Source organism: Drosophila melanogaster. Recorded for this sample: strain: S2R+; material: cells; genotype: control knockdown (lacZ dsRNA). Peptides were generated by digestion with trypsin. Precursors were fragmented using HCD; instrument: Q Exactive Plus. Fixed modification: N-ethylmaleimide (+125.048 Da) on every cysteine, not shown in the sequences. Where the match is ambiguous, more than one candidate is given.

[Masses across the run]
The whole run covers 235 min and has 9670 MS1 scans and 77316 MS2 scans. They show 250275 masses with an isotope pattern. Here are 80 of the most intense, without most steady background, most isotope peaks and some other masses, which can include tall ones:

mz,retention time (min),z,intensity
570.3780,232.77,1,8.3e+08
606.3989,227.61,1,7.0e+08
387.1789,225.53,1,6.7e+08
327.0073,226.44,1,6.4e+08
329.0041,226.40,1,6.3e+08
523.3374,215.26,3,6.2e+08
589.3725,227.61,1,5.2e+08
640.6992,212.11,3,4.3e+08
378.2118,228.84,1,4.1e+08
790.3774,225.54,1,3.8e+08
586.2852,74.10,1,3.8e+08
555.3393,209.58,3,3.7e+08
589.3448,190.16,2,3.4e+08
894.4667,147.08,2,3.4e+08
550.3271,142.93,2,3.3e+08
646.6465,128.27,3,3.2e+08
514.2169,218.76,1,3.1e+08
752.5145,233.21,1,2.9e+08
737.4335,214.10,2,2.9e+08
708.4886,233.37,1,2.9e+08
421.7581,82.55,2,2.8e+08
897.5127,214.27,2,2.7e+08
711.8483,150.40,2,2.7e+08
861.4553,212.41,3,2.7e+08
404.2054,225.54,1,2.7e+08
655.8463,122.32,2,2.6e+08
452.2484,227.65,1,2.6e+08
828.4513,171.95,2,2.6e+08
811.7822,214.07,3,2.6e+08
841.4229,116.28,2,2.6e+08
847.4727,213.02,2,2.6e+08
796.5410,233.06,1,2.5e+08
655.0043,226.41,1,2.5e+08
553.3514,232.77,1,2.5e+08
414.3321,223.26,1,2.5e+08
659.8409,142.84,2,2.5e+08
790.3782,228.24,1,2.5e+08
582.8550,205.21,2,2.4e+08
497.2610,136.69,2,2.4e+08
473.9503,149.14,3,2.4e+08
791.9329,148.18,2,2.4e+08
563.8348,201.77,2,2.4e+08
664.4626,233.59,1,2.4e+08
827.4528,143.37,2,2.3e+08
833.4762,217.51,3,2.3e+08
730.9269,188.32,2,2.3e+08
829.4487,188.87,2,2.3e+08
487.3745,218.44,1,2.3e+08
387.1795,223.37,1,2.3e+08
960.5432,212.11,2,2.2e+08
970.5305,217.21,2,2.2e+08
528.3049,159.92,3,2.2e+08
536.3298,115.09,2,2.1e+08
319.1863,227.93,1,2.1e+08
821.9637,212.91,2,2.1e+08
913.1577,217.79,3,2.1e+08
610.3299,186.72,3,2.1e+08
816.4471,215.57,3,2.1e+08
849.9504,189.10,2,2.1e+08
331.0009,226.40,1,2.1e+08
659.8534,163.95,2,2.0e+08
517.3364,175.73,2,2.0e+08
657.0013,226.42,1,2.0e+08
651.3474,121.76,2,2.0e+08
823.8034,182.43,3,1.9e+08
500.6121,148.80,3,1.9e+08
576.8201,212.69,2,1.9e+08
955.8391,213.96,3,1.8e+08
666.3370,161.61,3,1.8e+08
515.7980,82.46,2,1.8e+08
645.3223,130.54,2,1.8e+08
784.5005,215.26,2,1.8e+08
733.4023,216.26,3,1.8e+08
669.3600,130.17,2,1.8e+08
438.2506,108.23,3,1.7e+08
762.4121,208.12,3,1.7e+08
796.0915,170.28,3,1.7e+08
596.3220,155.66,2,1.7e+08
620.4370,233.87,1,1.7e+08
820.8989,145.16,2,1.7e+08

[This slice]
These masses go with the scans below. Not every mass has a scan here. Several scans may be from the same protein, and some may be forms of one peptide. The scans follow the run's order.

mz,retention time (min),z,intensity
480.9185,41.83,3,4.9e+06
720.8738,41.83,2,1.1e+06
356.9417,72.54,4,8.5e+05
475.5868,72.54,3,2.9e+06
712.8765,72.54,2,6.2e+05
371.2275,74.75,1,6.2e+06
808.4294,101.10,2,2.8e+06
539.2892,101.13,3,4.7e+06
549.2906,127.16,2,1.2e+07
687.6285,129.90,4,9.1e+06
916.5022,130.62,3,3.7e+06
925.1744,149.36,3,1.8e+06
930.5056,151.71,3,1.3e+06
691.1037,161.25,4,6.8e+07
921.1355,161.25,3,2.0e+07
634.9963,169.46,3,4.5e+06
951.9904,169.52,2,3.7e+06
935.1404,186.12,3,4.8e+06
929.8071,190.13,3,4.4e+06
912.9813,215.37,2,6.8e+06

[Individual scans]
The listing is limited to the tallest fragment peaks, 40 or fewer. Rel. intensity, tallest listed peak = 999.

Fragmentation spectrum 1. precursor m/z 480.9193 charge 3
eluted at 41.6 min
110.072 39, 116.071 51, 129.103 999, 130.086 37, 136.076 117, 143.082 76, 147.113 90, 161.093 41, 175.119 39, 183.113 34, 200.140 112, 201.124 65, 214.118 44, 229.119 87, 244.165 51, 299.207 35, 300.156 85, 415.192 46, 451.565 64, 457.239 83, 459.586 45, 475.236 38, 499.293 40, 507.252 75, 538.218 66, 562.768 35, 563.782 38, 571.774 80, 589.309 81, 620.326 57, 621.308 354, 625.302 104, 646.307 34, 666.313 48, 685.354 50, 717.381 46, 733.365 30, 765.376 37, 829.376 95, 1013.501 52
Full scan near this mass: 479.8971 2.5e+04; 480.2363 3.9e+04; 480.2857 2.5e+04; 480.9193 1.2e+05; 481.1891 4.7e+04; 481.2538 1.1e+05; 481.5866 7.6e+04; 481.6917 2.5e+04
ID: AKVEAIYKDM[Oxidation]EK
Assignment confidence: 0.99
Alternative assignments: none found
Peak identities: 129.103: y1-H2O; 621.308: y10++; 136.076: imm. Y; 200.140: b2; 829.376: y6; 147.113: y1; 300.156: internal VEA; 457.239: y11+++; 589.309: y10-CH4SO++; 571.774: y9++; 507.252: y8++; 538.218: y4; 1013.501: y8; 685.354: y11++; 666.313: y5; 415.192: y6++; 459.586: p-CH4SO+++; 499.293: b5; 765.376: y6-CH4SO; 130.086: y1-NH3; 562.768: y9-H2O++; 299.207: b3; 183.113: b2-NH3

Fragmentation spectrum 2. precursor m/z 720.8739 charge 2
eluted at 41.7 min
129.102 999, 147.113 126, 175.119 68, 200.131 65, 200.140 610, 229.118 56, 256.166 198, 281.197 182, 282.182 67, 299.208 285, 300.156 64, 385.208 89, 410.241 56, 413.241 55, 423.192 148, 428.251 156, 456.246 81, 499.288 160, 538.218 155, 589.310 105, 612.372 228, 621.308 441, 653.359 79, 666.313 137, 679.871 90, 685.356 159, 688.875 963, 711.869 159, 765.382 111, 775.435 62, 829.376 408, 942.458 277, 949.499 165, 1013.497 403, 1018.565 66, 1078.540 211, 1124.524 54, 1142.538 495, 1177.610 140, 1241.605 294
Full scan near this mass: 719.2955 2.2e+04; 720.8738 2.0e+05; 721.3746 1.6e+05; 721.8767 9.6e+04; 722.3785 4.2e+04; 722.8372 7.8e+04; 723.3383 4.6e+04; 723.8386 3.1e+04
Same neutral mass as scan 1, in a different charge state and at about the same time. Recurring here: scan 1's b5, y1, y4, y5, y6, y8, y10++ and y11++.
ID: AKVEAIYKDM[Oxidation]EK
Assignment confidence: 0.99
Alternative assignments: none found
Peak identities: 129.102: y1-H2O; 688.875: p-CH4SO++; 200.140: b2; 1142.538: y9; 621.308: y10++; 829.376: y6; 1013.497: y8; 1241.605: y10; 299.208: b3; 942.458: y7; 612.372: b6; 1078.540: y9-CH4SO; 281.197: b3-H2O; 949.499: y8-CH4SO; 499.288: b5; 685.356: y11++; 711.869: p-H2O++; 428.251: b4; 538.218: y4; 423.192: y3; 1177.610: y10-CH4SO; 666.313: y5; 147.113: y1; 765.382: y6-CH4SO; 589.310: y10-CH4SO++; 653.359: y11-CH4SO++; 282.182: b3-NH3; 1018.565: b9; 300.156: internal VEA; 775.435: b7; 410.241: b4-H2O; 229.118: internal VE; 413.241: internal VEAI; 1124.524: y9-H2O

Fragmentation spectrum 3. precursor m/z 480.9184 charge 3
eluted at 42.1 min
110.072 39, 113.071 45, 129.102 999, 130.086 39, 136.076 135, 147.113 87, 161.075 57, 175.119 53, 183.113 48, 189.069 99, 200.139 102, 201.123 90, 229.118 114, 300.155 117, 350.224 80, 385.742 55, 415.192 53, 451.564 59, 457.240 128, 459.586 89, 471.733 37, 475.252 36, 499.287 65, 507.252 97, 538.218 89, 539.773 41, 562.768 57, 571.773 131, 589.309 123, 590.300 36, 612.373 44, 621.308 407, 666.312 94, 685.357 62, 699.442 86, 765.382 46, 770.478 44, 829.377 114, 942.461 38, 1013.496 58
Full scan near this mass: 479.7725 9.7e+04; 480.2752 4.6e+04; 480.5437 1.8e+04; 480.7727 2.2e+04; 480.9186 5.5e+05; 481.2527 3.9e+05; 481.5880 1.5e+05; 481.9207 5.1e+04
The same neutral mass as scan 2, in a different charge state and at about the same time. Shared peaks include that scan's y1, y4, y5, y6, y7, y8, y10++ and y11++.
ID: AKVEAIYKDM[Oxidation]EK
Assignment confidence: 0.99
Alternative assignments: none found
Peak identities: 129.102: y1-H2O; 621.308: y10++; 136.076: imm. Y; 571.773: y9++; 457.240: y11+++; 589.309: y10-CH4SO++; 300.155: internal VEA; 229.118: internal VE; 829.377: y6; 200.139: b2; 507.252: y8++; 666.312: y5; 201.123: internal VE-CO; 459.586: p-CH4SO+++; 538.218: y4; 147.113: y1; 499.287: b5; 685.357: y11++; 1013.496: y8; 562.768: y9-H2O++; 415.192: y6++; 183.113: b2-NH3; 765.382: y6-CH4SO; 612.373: b6; 539.773: y9-CH4SO++; 130.086: y1-NH3; 942.461: y7; 471.733: y7++; 475.252: y8-CH4SO++

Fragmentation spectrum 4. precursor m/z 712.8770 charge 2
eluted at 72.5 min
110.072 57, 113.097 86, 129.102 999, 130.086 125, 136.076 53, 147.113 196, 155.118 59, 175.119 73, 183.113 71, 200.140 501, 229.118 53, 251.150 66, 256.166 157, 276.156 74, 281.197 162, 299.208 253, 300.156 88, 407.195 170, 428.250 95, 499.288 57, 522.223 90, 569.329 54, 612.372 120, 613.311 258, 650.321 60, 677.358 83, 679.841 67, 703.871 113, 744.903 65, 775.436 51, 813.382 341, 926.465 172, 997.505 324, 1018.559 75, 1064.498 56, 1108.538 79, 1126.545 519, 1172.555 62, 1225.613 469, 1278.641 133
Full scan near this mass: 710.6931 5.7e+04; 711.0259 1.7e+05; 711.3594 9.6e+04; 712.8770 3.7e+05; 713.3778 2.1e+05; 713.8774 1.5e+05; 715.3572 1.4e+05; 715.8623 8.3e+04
Compared with scan 2, the neutral mass is about 15.99 Da lighter. The peaks in common include scan 2's b2, b3, b4, b5, b6, b7, b9 and y1. Shifted by that mass: scan 2's y3 to 407.195, y4 to 522.223, y5 to 650.321, y6 to 813.382, y7 to 926.465.
ID: AKVEAIYKDMEK
Assignment confidence: 0.99
Alternative assignments: none found
Peak identities: 129.102: y1-H2O; 1126.545: y9; 200.140: b2; 1225.613: y10; 813.382: y6; 997.505: y8; 613.311: y10++; 299.208: b3; 147.113: y1; 926.465: y7; 407.195: y3; 281.197: b3-H2O; 1278.641: b11; 130.086: y1-NH3; 612.372: b6; 703.871: p-H2O++; 428.250: b4; 522.223: y4; 300.156: internal VEA; 677.358: y11++; 1108.538: y9-H2O; 1018.559: b9; 276.156: y2; 183.113: b2-NH3; 650.321: y5; 499.288: b5; 136.076: imm. Y; 229.118: internal VE; 775.436: b7

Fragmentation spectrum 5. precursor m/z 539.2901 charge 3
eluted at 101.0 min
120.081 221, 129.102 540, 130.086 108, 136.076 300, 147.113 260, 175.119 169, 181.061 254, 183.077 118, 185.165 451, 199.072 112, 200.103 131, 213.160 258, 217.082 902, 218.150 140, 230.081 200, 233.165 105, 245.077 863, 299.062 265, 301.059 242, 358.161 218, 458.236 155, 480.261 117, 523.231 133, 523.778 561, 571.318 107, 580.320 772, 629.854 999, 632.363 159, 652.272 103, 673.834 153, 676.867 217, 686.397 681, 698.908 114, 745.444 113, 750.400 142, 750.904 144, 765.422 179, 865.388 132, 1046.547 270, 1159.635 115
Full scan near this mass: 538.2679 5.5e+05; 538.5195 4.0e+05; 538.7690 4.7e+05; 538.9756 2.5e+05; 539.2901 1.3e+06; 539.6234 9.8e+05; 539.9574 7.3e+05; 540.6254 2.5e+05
ID: DEIVISGEKDAVAAAK
Assignment confidence: 0.99
Alternative assignments: none found
Peak identities: 629.854: y13++; 217.082: a2; 245.077: b2; 580.320: y12++; 686.397: y14++; 523.778: y11++; 129.102: y1-H2O; 185.165: internal IV-CO; 1046.547: y11; 147.113: y1; 213.160: internal IV; 358.161: b3; 218.150: y2; 480.261: y10++; 1159.635: y12; 130.086: y1-NH3; 571.318: y12-H2O++

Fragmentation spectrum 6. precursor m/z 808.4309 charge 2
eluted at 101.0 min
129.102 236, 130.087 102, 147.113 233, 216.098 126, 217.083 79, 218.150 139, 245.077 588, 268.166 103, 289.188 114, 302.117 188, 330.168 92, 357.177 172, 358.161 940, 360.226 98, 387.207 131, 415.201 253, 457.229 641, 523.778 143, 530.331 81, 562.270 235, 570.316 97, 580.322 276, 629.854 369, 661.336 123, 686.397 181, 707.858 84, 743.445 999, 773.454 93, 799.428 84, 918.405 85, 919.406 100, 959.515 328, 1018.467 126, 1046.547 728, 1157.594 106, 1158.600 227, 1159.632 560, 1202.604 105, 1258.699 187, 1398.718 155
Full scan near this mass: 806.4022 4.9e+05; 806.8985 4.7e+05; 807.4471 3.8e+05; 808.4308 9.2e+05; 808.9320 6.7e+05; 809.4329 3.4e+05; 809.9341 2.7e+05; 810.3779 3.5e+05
Same neutral mass as scan 5, at another charge and at about the same time. Shared peaks include that scan's y1, y2, y11, y11++, y12, y12++, y13++ and y14++.
ID: DEIVISGEKDAVAAAK
Assignment confidence: 0.99
Alternative assignments: none found
Peak identities: 358.161: b3; 1046.547: y11; 457.229: b4; 245.077: b2; 1159.632: y12; 629.854: y13++; 959.515: y10; 580.322: y12++; 129.102: y1-H2O; 147.113: y1; 1258.699: y13; 686.397: y14++; 357.177: internal DAVA; 1398.718: b14; 523.778: y11++; 218.150: y2; 289.188: y3; 130.087: y1-NH3; 360.226: y4; 570.316: b5; 773.454: y8; 330.168: a3; 799.428: p-H2O++; 530.331: y6; 217.083: a2

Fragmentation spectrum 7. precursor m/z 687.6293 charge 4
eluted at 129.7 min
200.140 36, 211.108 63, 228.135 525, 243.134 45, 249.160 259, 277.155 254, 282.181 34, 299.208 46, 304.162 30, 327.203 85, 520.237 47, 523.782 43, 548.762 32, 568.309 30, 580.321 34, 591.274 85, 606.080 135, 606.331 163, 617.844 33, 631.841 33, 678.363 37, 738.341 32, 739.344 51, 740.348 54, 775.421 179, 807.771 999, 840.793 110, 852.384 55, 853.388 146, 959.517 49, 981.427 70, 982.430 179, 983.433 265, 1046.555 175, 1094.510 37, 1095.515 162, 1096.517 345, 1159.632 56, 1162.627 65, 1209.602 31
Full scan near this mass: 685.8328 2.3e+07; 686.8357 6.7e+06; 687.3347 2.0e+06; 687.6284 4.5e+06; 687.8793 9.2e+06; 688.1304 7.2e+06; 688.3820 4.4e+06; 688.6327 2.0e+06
Against scan 5, this peptide measures about 1131.64 Da heavier. Shared peaks include that scan's y11, y11++, y12 and y12++.
ID: INVPPQQVQKDEIVISGEKDAVAAAK
Assignment confidence: 0.60
Alternative assignments: anything else (0.40)
Peak identities: 807.771: y23+++; 228.135: b2; 775.421: y22+++; 1046.555: y11; 606.331: y23++++ 13C; 606.080: y23++++; 840.793: y24+++; 327.203: b3; 1162.627: y22++; 211.108: b2-NH3; 1159.632: y12; 959.517: y10; 299.208: a3; 243.134: internal EI; 523.782: y11++; 200.140: a2; 580.321: y12++

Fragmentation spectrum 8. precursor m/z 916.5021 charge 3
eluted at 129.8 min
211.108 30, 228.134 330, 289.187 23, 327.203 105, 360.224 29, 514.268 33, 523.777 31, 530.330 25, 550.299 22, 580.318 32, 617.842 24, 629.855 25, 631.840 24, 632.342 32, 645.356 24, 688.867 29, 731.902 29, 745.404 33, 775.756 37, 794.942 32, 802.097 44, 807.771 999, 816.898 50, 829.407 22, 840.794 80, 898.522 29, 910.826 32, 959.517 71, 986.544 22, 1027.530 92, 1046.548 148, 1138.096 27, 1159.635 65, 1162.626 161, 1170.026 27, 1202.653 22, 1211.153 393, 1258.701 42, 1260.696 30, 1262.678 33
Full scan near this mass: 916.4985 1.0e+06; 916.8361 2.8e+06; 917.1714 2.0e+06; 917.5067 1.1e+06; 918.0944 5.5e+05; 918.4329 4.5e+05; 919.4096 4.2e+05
Relative to scan 5, the neutral mass is about 1131.64 Da heavier. Shared peaks include that scan's y11, y11++, y12, y12++ and y13++.
ID: INVPPQQVQKDEIVISGEKDAVAAAK
Assignment confidence: 0.90
Alternative assignments: none found
Peak identities: 807.771: y23+++; 1211.153: y23++; 228.134: b2; 1162.626: y22++; 1046.548: y11; 327.203: b3; 840.794: y24+++; 959.517: y10; 1159.635: y12; 1258.701: y13; 745.404: b13++; 910.826: p-NH3+++; 794.942: b14++; 632.342: b6-NH3; 580.318: y12++; 523.777: y11++; 1260.696: y24++; 211.108: b2-NH3; 360.224: y4; 688.867: b12++; 530.330: y6; 629.855: y13++; 645.356: y7; 289.187: y3; 550.299: internal PPQQV; 986.544: b9-H2O

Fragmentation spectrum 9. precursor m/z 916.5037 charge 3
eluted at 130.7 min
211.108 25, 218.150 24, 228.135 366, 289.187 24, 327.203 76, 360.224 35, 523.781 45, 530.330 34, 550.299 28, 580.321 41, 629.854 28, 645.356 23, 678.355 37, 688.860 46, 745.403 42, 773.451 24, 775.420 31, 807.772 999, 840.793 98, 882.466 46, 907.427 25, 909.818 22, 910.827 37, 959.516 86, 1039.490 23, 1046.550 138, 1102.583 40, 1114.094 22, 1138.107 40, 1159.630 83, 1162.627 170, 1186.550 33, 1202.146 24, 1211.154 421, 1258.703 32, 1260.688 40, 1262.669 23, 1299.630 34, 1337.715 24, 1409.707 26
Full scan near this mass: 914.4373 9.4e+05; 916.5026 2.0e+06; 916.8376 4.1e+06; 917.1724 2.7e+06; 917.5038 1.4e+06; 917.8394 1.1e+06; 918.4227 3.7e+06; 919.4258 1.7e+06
The same precursor as scan 8. Recurring here: scan 8's y12++, y13, y13++, y22++, y23++, y23+++, y24++ and y24+++.
ID: INVPPQQVQKDEIVISGEKDAVAAAK
Assignment confidence: 0.99
Alternative assignments: none found
Peak identities: 807.772: y23+++; 1211.154: y23++; 228.135: b2; 1162.627: y22++; 1046.550: y11; 840.793: y24+++; 959.516: y10; 1159.630: y12; 327.203: b3; 688.860: b12++; 523.781: y11++; 745.403: b13++; 580.321: y12++; 1260.688: y24++; 910.827: p-NH3+++; 678.355: internal PPQQVQ; 360.224: y4; 530.330: y6; 1258.703: y13; 629.854: y13++; 550.299: internal PPQQV; 211.108: b2-NH3; 1202.146: y23-H2O++; 289.187: y3; 773.451: y8; 218.150: y2; 645.356: y7; 1114.094: y21++

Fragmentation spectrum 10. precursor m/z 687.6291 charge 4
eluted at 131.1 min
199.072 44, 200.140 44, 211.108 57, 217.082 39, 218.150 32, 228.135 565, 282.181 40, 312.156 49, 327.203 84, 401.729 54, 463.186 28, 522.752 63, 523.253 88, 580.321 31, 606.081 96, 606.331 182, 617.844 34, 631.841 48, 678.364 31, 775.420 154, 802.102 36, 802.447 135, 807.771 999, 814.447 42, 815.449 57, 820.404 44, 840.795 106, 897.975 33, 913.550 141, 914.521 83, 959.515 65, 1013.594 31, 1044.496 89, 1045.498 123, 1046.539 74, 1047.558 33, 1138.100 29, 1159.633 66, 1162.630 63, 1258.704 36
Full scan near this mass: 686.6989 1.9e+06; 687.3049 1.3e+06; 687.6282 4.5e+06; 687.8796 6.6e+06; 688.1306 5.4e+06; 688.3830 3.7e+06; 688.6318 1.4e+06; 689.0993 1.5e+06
The same neutral mass as scan 9, in a different charge state and at about the same time. Shared peaks include that scan's y10, y11, y12, y12++, y13, y22++, y23+++ and y24+++.
ID: INVPPQQVQKDEIVISGEKDAVAAAK
Assignment confidence: 0.90
Alternative assignments: none found
Peak identities: 807.771: y23+++; 228.135: b2; 606.331: y23++++ 13C; 775.420: y22+++; 840.795: y24+++; 606.081: y23++++; 327.203: b3; 1046.539: y11; 1159.633: y12; 959.515: y10; 1162.630: y22++; 211.108: b2-NH3; 200.140: a2; 1258.704: y13; 218.150: y2; 580.321: y12++

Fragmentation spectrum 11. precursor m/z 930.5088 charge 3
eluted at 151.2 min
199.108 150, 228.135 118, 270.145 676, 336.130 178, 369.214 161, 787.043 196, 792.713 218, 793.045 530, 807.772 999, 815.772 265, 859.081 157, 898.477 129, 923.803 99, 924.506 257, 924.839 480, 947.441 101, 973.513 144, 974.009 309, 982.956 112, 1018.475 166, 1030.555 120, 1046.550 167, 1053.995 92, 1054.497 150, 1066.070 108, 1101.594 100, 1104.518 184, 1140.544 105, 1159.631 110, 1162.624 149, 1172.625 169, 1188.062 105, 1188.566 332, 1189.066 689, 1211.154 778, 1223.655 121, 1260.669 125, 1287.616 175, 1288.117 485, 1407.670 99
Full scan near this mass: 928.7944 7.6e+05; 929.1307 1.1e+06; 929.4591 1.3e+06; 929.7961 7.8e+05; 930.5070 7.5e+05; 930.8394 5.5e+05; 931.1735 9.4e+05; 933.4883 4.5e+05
ID: [Acetyl]-INVPPQQVQKDEIVISGEKDAVAAAK
Assignment confidence: 0.35
Alternative assignments: anything else (0.65)
Peak identities: 807.772: y23+++; 1211.154: y23++; 270.145: b2; 924.839: p-NH3+++; 924.506: p-H2O+++; 1046.550: b9; 369.214: b3; 1162.624: y22++; 1159.631: y12

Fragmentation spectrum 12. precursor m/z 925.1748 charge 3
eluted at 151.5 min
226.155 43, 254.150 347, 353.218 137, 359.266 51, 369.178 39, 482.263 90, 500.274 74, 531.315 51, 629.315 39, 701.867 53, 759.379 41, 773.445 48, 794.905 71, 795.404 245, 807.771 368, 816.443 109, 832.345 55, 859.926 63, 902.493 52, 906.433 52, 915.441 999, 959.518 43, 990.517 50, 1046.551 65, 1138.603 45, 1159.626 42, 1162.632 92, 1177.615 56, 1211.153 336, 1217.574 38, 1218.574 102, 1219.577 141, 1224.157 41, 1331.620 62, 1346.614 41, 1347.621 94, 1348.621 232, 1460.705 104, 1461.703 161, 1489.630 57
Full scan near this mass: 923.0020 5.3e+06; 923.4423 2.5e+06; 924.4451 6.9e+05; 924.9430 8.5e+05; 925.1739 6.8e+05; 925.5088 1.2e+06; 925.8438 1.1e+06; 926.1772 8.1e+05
ID: [Delta:H(2)C(2)]-INVPPQQVQKDEIVISGEKDAVAAAK
Assignment confidence: 0.35
Alternative assignments: anything else (0.65)
Peak identities: 807.771: y23+++; 254.150: b2; 1211.153: y23++; 353.218: b3; 1162.632: y22++; 1046.551: y11; 701.867: b12++; 902.493: b8; 773.445: y8; 226.155: a2; 959.518: y10; 1159.626: y12

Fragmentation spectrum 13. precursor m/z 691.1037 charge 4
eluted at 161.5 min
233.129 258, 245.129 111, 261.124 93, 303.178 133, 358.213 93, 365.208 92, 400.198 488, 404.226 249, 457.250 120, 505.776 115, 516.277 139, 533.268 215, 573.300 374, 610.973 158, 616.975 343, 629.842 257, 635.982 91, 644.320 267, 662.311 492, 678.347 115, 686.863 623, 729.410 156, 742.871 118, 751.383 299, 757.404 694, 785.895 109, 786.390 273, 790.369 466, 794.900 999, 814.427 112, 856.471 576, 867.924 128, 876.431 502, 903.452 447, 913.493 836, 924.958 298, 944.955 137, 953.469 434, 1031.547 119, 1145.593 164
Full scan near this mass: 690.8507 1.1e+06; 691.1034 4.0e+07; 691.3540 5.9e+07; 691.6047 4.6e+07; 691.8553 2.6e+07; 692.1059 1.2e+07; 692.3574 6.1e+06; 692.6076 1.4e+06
ID: VYHPFIVGPYSENLNKLQEETGAR
Assignment confidence: 0.99
Alternative assignments: none found
Peak identities: 794.900: y14++; 913.493: b8; 757.404: b6; 686.863: y12++; 856.471: b7; 876.431: y15++; 662.311: y6; 400.198: b3; 790.369: y7; 903.452: y8; 953.469: y17++; 573.300: y10++; 616.975: y16+++; 751.383: y13++; 924.958: y16++; 786.390: y14-NH3++; 644.320: b5; 233.129: internal PY-CO; 629.842: y11++; 404.226: y4; 533.268: y5; 1145.593: y10; 729.410: a6; 516.277: y9++; 944.955: y17-NH3++; 303.178: y3; 867.924: y15-NH3++; 457.250: b8++; 1031.547: y9; 742.871: y13-NH3++; 505.776: b9++; 678.347: y12-NH3++; 245.129: b2-H2O; 785.895: y14-H2O++; 261.124: internal PY; 358.213: internal PFI; 635.982: y17+++

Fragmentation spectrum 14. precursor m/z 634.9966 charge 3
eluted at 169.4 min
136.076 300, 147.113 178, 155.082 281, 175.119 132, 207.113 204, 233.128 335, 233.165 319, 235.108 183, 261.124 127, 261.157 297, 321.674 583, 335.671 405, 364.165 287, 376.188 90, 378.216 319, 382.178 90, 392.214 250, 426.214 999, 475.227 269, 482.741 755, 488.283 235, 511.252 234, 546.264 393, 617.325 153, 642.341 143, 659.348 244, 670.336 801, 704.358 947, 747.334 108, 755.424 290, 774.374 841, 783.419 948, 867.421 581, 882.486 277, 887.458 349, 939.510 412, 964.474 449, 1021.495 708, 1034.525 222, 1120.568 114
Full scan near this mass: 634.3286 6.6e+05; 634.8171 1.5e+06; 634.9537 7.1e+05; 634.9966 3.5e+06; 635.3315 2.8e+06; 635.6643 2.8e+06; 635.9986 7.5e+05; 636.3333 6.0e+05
ID: [Delta:H(2)C(2)]-VYHPFIVGPYSENLNK
Assignment confidence: 0.85
Alternative assignments: anything else (0.15)
Peak identities: 426.214: b3; 783.419: b6; 704.358: y6; 670.336: b5; 482.741: y8++; 1021.495: y9; 867.421: y7; 964.474: y8; 939.510: b8; 335.671: b5++; 233.128: internal PY-CO; 136.076: imm. Y; 261.157: y2; 755.424: a6; 155.082: internal GP; 882.486: b7; 392.214: b6++; 488.283: y4; 511.252: y9++; 147.113: y1; 617.325: y5; 642.341: a5; 261.124: internal PY; 1120.568: y10

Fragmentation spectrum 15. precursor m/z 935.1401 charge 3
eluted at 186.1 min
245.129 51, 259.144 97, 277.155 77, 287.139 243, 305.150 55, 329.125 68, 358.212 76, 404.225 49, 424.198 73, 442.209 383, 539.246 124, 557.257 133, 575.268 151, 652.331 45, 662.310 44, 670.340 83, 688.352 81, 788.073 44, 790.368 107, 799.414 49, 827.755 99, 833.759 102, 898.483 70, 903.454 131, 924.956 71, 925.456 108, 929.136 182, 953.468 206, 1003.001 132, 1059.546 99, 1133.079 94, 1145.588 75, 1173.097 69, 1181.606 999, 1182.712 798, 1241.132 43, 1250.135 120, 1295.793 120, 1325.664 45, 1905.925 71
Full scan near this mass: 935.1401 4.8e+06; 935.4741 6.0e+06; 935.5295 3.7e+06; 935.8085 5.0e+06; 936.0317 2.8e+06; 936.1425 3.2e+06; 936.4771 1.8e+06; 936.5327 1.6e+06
Relative to scan 13, this peptide measures about 42.01 Da heavier. The peaks in common include scan 13's y4, y6, y7, y8, y10, y16++ and y17++. Moved by the same mass: that scan's b3 to 442.209, b6 to 799.414, b7 to 898.483.
ID: [Acetyl]-VYHPFIVGPYSENLNKLQEETGAR
Assignment confidence: 0.80
Alternative assignments: anything else (0.20)
Peak identities: 1181.606: y21++; 442.209: b3; 287.139: b2-H2O; 953.468: y17++; 929.136: p-H2O+++; 1003.001: y18++; 903.454: y8; 1250.135: y22++; 925.456: y16++ 13C; 790.368: y7; 833.759: y22+++; 1059.546: y19++; 1133.079: y20++; 277.155: a2; 358.212: internal PFI; 1145.588: y10; 424.198: b3-H2O; 924.956: y16++; 1905.925: y17; 898.483: b7; 1173.097: y21-NH3++; 305.150: b2; 245.129: internal PF; 404.225: y4; 799.414: b6; 662.310: y6; 788.073: y21+++; 1241.132: y22-H2O++

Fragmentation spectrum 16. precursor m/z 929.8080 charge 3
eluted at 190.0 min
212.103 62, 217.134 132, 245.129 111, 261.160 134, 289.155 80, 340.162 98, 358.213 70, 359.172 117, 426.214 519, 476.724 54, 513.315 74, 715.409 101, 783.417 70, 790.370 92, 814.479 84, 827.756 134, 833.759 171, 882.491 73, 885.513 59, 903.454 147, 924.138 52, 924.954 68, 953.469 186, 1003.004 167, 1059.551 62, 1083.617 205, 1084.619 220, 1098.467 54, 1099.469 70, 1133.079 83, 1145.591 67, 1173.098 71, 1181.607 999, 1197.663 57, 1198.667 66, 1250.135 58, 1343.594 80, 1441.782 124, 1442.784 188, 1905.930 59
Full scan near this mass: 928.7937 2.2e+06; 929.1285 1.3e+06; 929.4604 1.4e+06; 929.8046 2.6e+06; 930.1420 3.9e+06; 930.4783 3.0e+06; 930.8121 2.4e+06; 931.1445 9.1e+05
ID: [Delta:H(2)C(2)]-VYHPFIVGPYSENLNKLQEETGAR
Assignment confidence: 0.35
Alternative assignments: anything else (0.65)
Peak identities: 1181.607: y21++; 426.214: b3; 953.469: y17++; 833.759: y22+++; 1003.004: y18++; 903.454: y8; 261.160: a2; 217.134: internal PF-CO; 245.129: internal PF; 790.370: y7; 1133.079: y20++; 289.155: b2; 882.491: b7; 1173.098: y21-NH3++; 358.213: internal PFI; 783.417: b6; 924.954: y16++; 1145.591: y10; 1059.551: y19++; 1905.930: y17; 1250.135: y22++; 924.138: p-NH3+++

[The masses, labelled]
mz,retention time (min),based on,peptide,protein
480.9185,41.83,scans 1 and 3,AKVEAIYKDM[Oxidation]EK,Dp1
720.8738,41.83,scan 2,AKVEAIYKDM[Oxidation]EK,Dp1
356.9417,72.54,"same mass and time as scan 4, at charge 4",AKVEAIYKDMEK,Dp1
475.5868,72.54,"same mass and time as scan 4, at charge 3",AKVEAIYKDMEK,Dp1
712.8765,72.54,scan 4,AKVEAIYKDMEK,Dp1
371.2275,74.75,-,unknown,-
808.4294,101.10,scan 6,DEIVISGEKDAVAAAK,Dp1
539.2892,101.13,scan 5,DEIVISGEKDAVAAAK,Dp1
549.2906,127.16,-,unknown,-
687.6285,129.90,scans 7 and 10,INVPPQQVQKDEIVISGEKDAVAAAK,Dp1
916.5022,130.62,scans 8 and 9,INVPPQQVQKDEIVISGEKDAVAAAK,Dp1
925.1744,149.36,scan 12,[Delta:H(2)C(2)]-INVPPQQVQKDEIVISGEKDAVAAAK (only a guess),"Dp1, if the peptide is right"
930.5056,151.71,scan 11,[Acetyl]-INVPPQQVQKDEIVISGEKDAVAAAK (only a guess),"Dp1, if the peptide is right"
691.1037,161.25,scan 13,VYHPFIVGPYSENLNKLQEETGAR,Dp1
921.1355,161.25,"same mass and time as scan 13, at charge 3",VYHPFIVGPYSENLNKLQEETGAR,Dp1
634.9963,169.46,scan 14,[Delta:H(2)C(2)]-VYHPFIVGPYSENLNK,Dp1
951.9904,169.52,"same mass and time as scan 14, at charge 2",[Delta:H(2)C(2)]-VYHPFIVGPYSENLNK,Dp1
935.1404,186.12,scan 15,[Acetyl]-VYHPFIVGPYSENLNKLQEETGAR (uncertain),"Dp1, if the peptide is right"
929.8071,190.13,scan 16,[Delta:H(2)C(2)]-VYHPFIVGPYSENLNKLQEETGAR (only a guess),"Dp1, if the peptide is right"
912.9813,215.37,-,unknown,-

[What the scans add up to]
- Scans 1, 2, 3, 4, 5, 6, 8, 9, 10, 13 and 14: 5 peptides of Dodeca-satellite-binding protein 1, isoform A (Dp1, Q7KN75). These scans cover residues 250-311 of its 1301 residues. Scans 7, 11, 12, 15 and 16 may belong here too.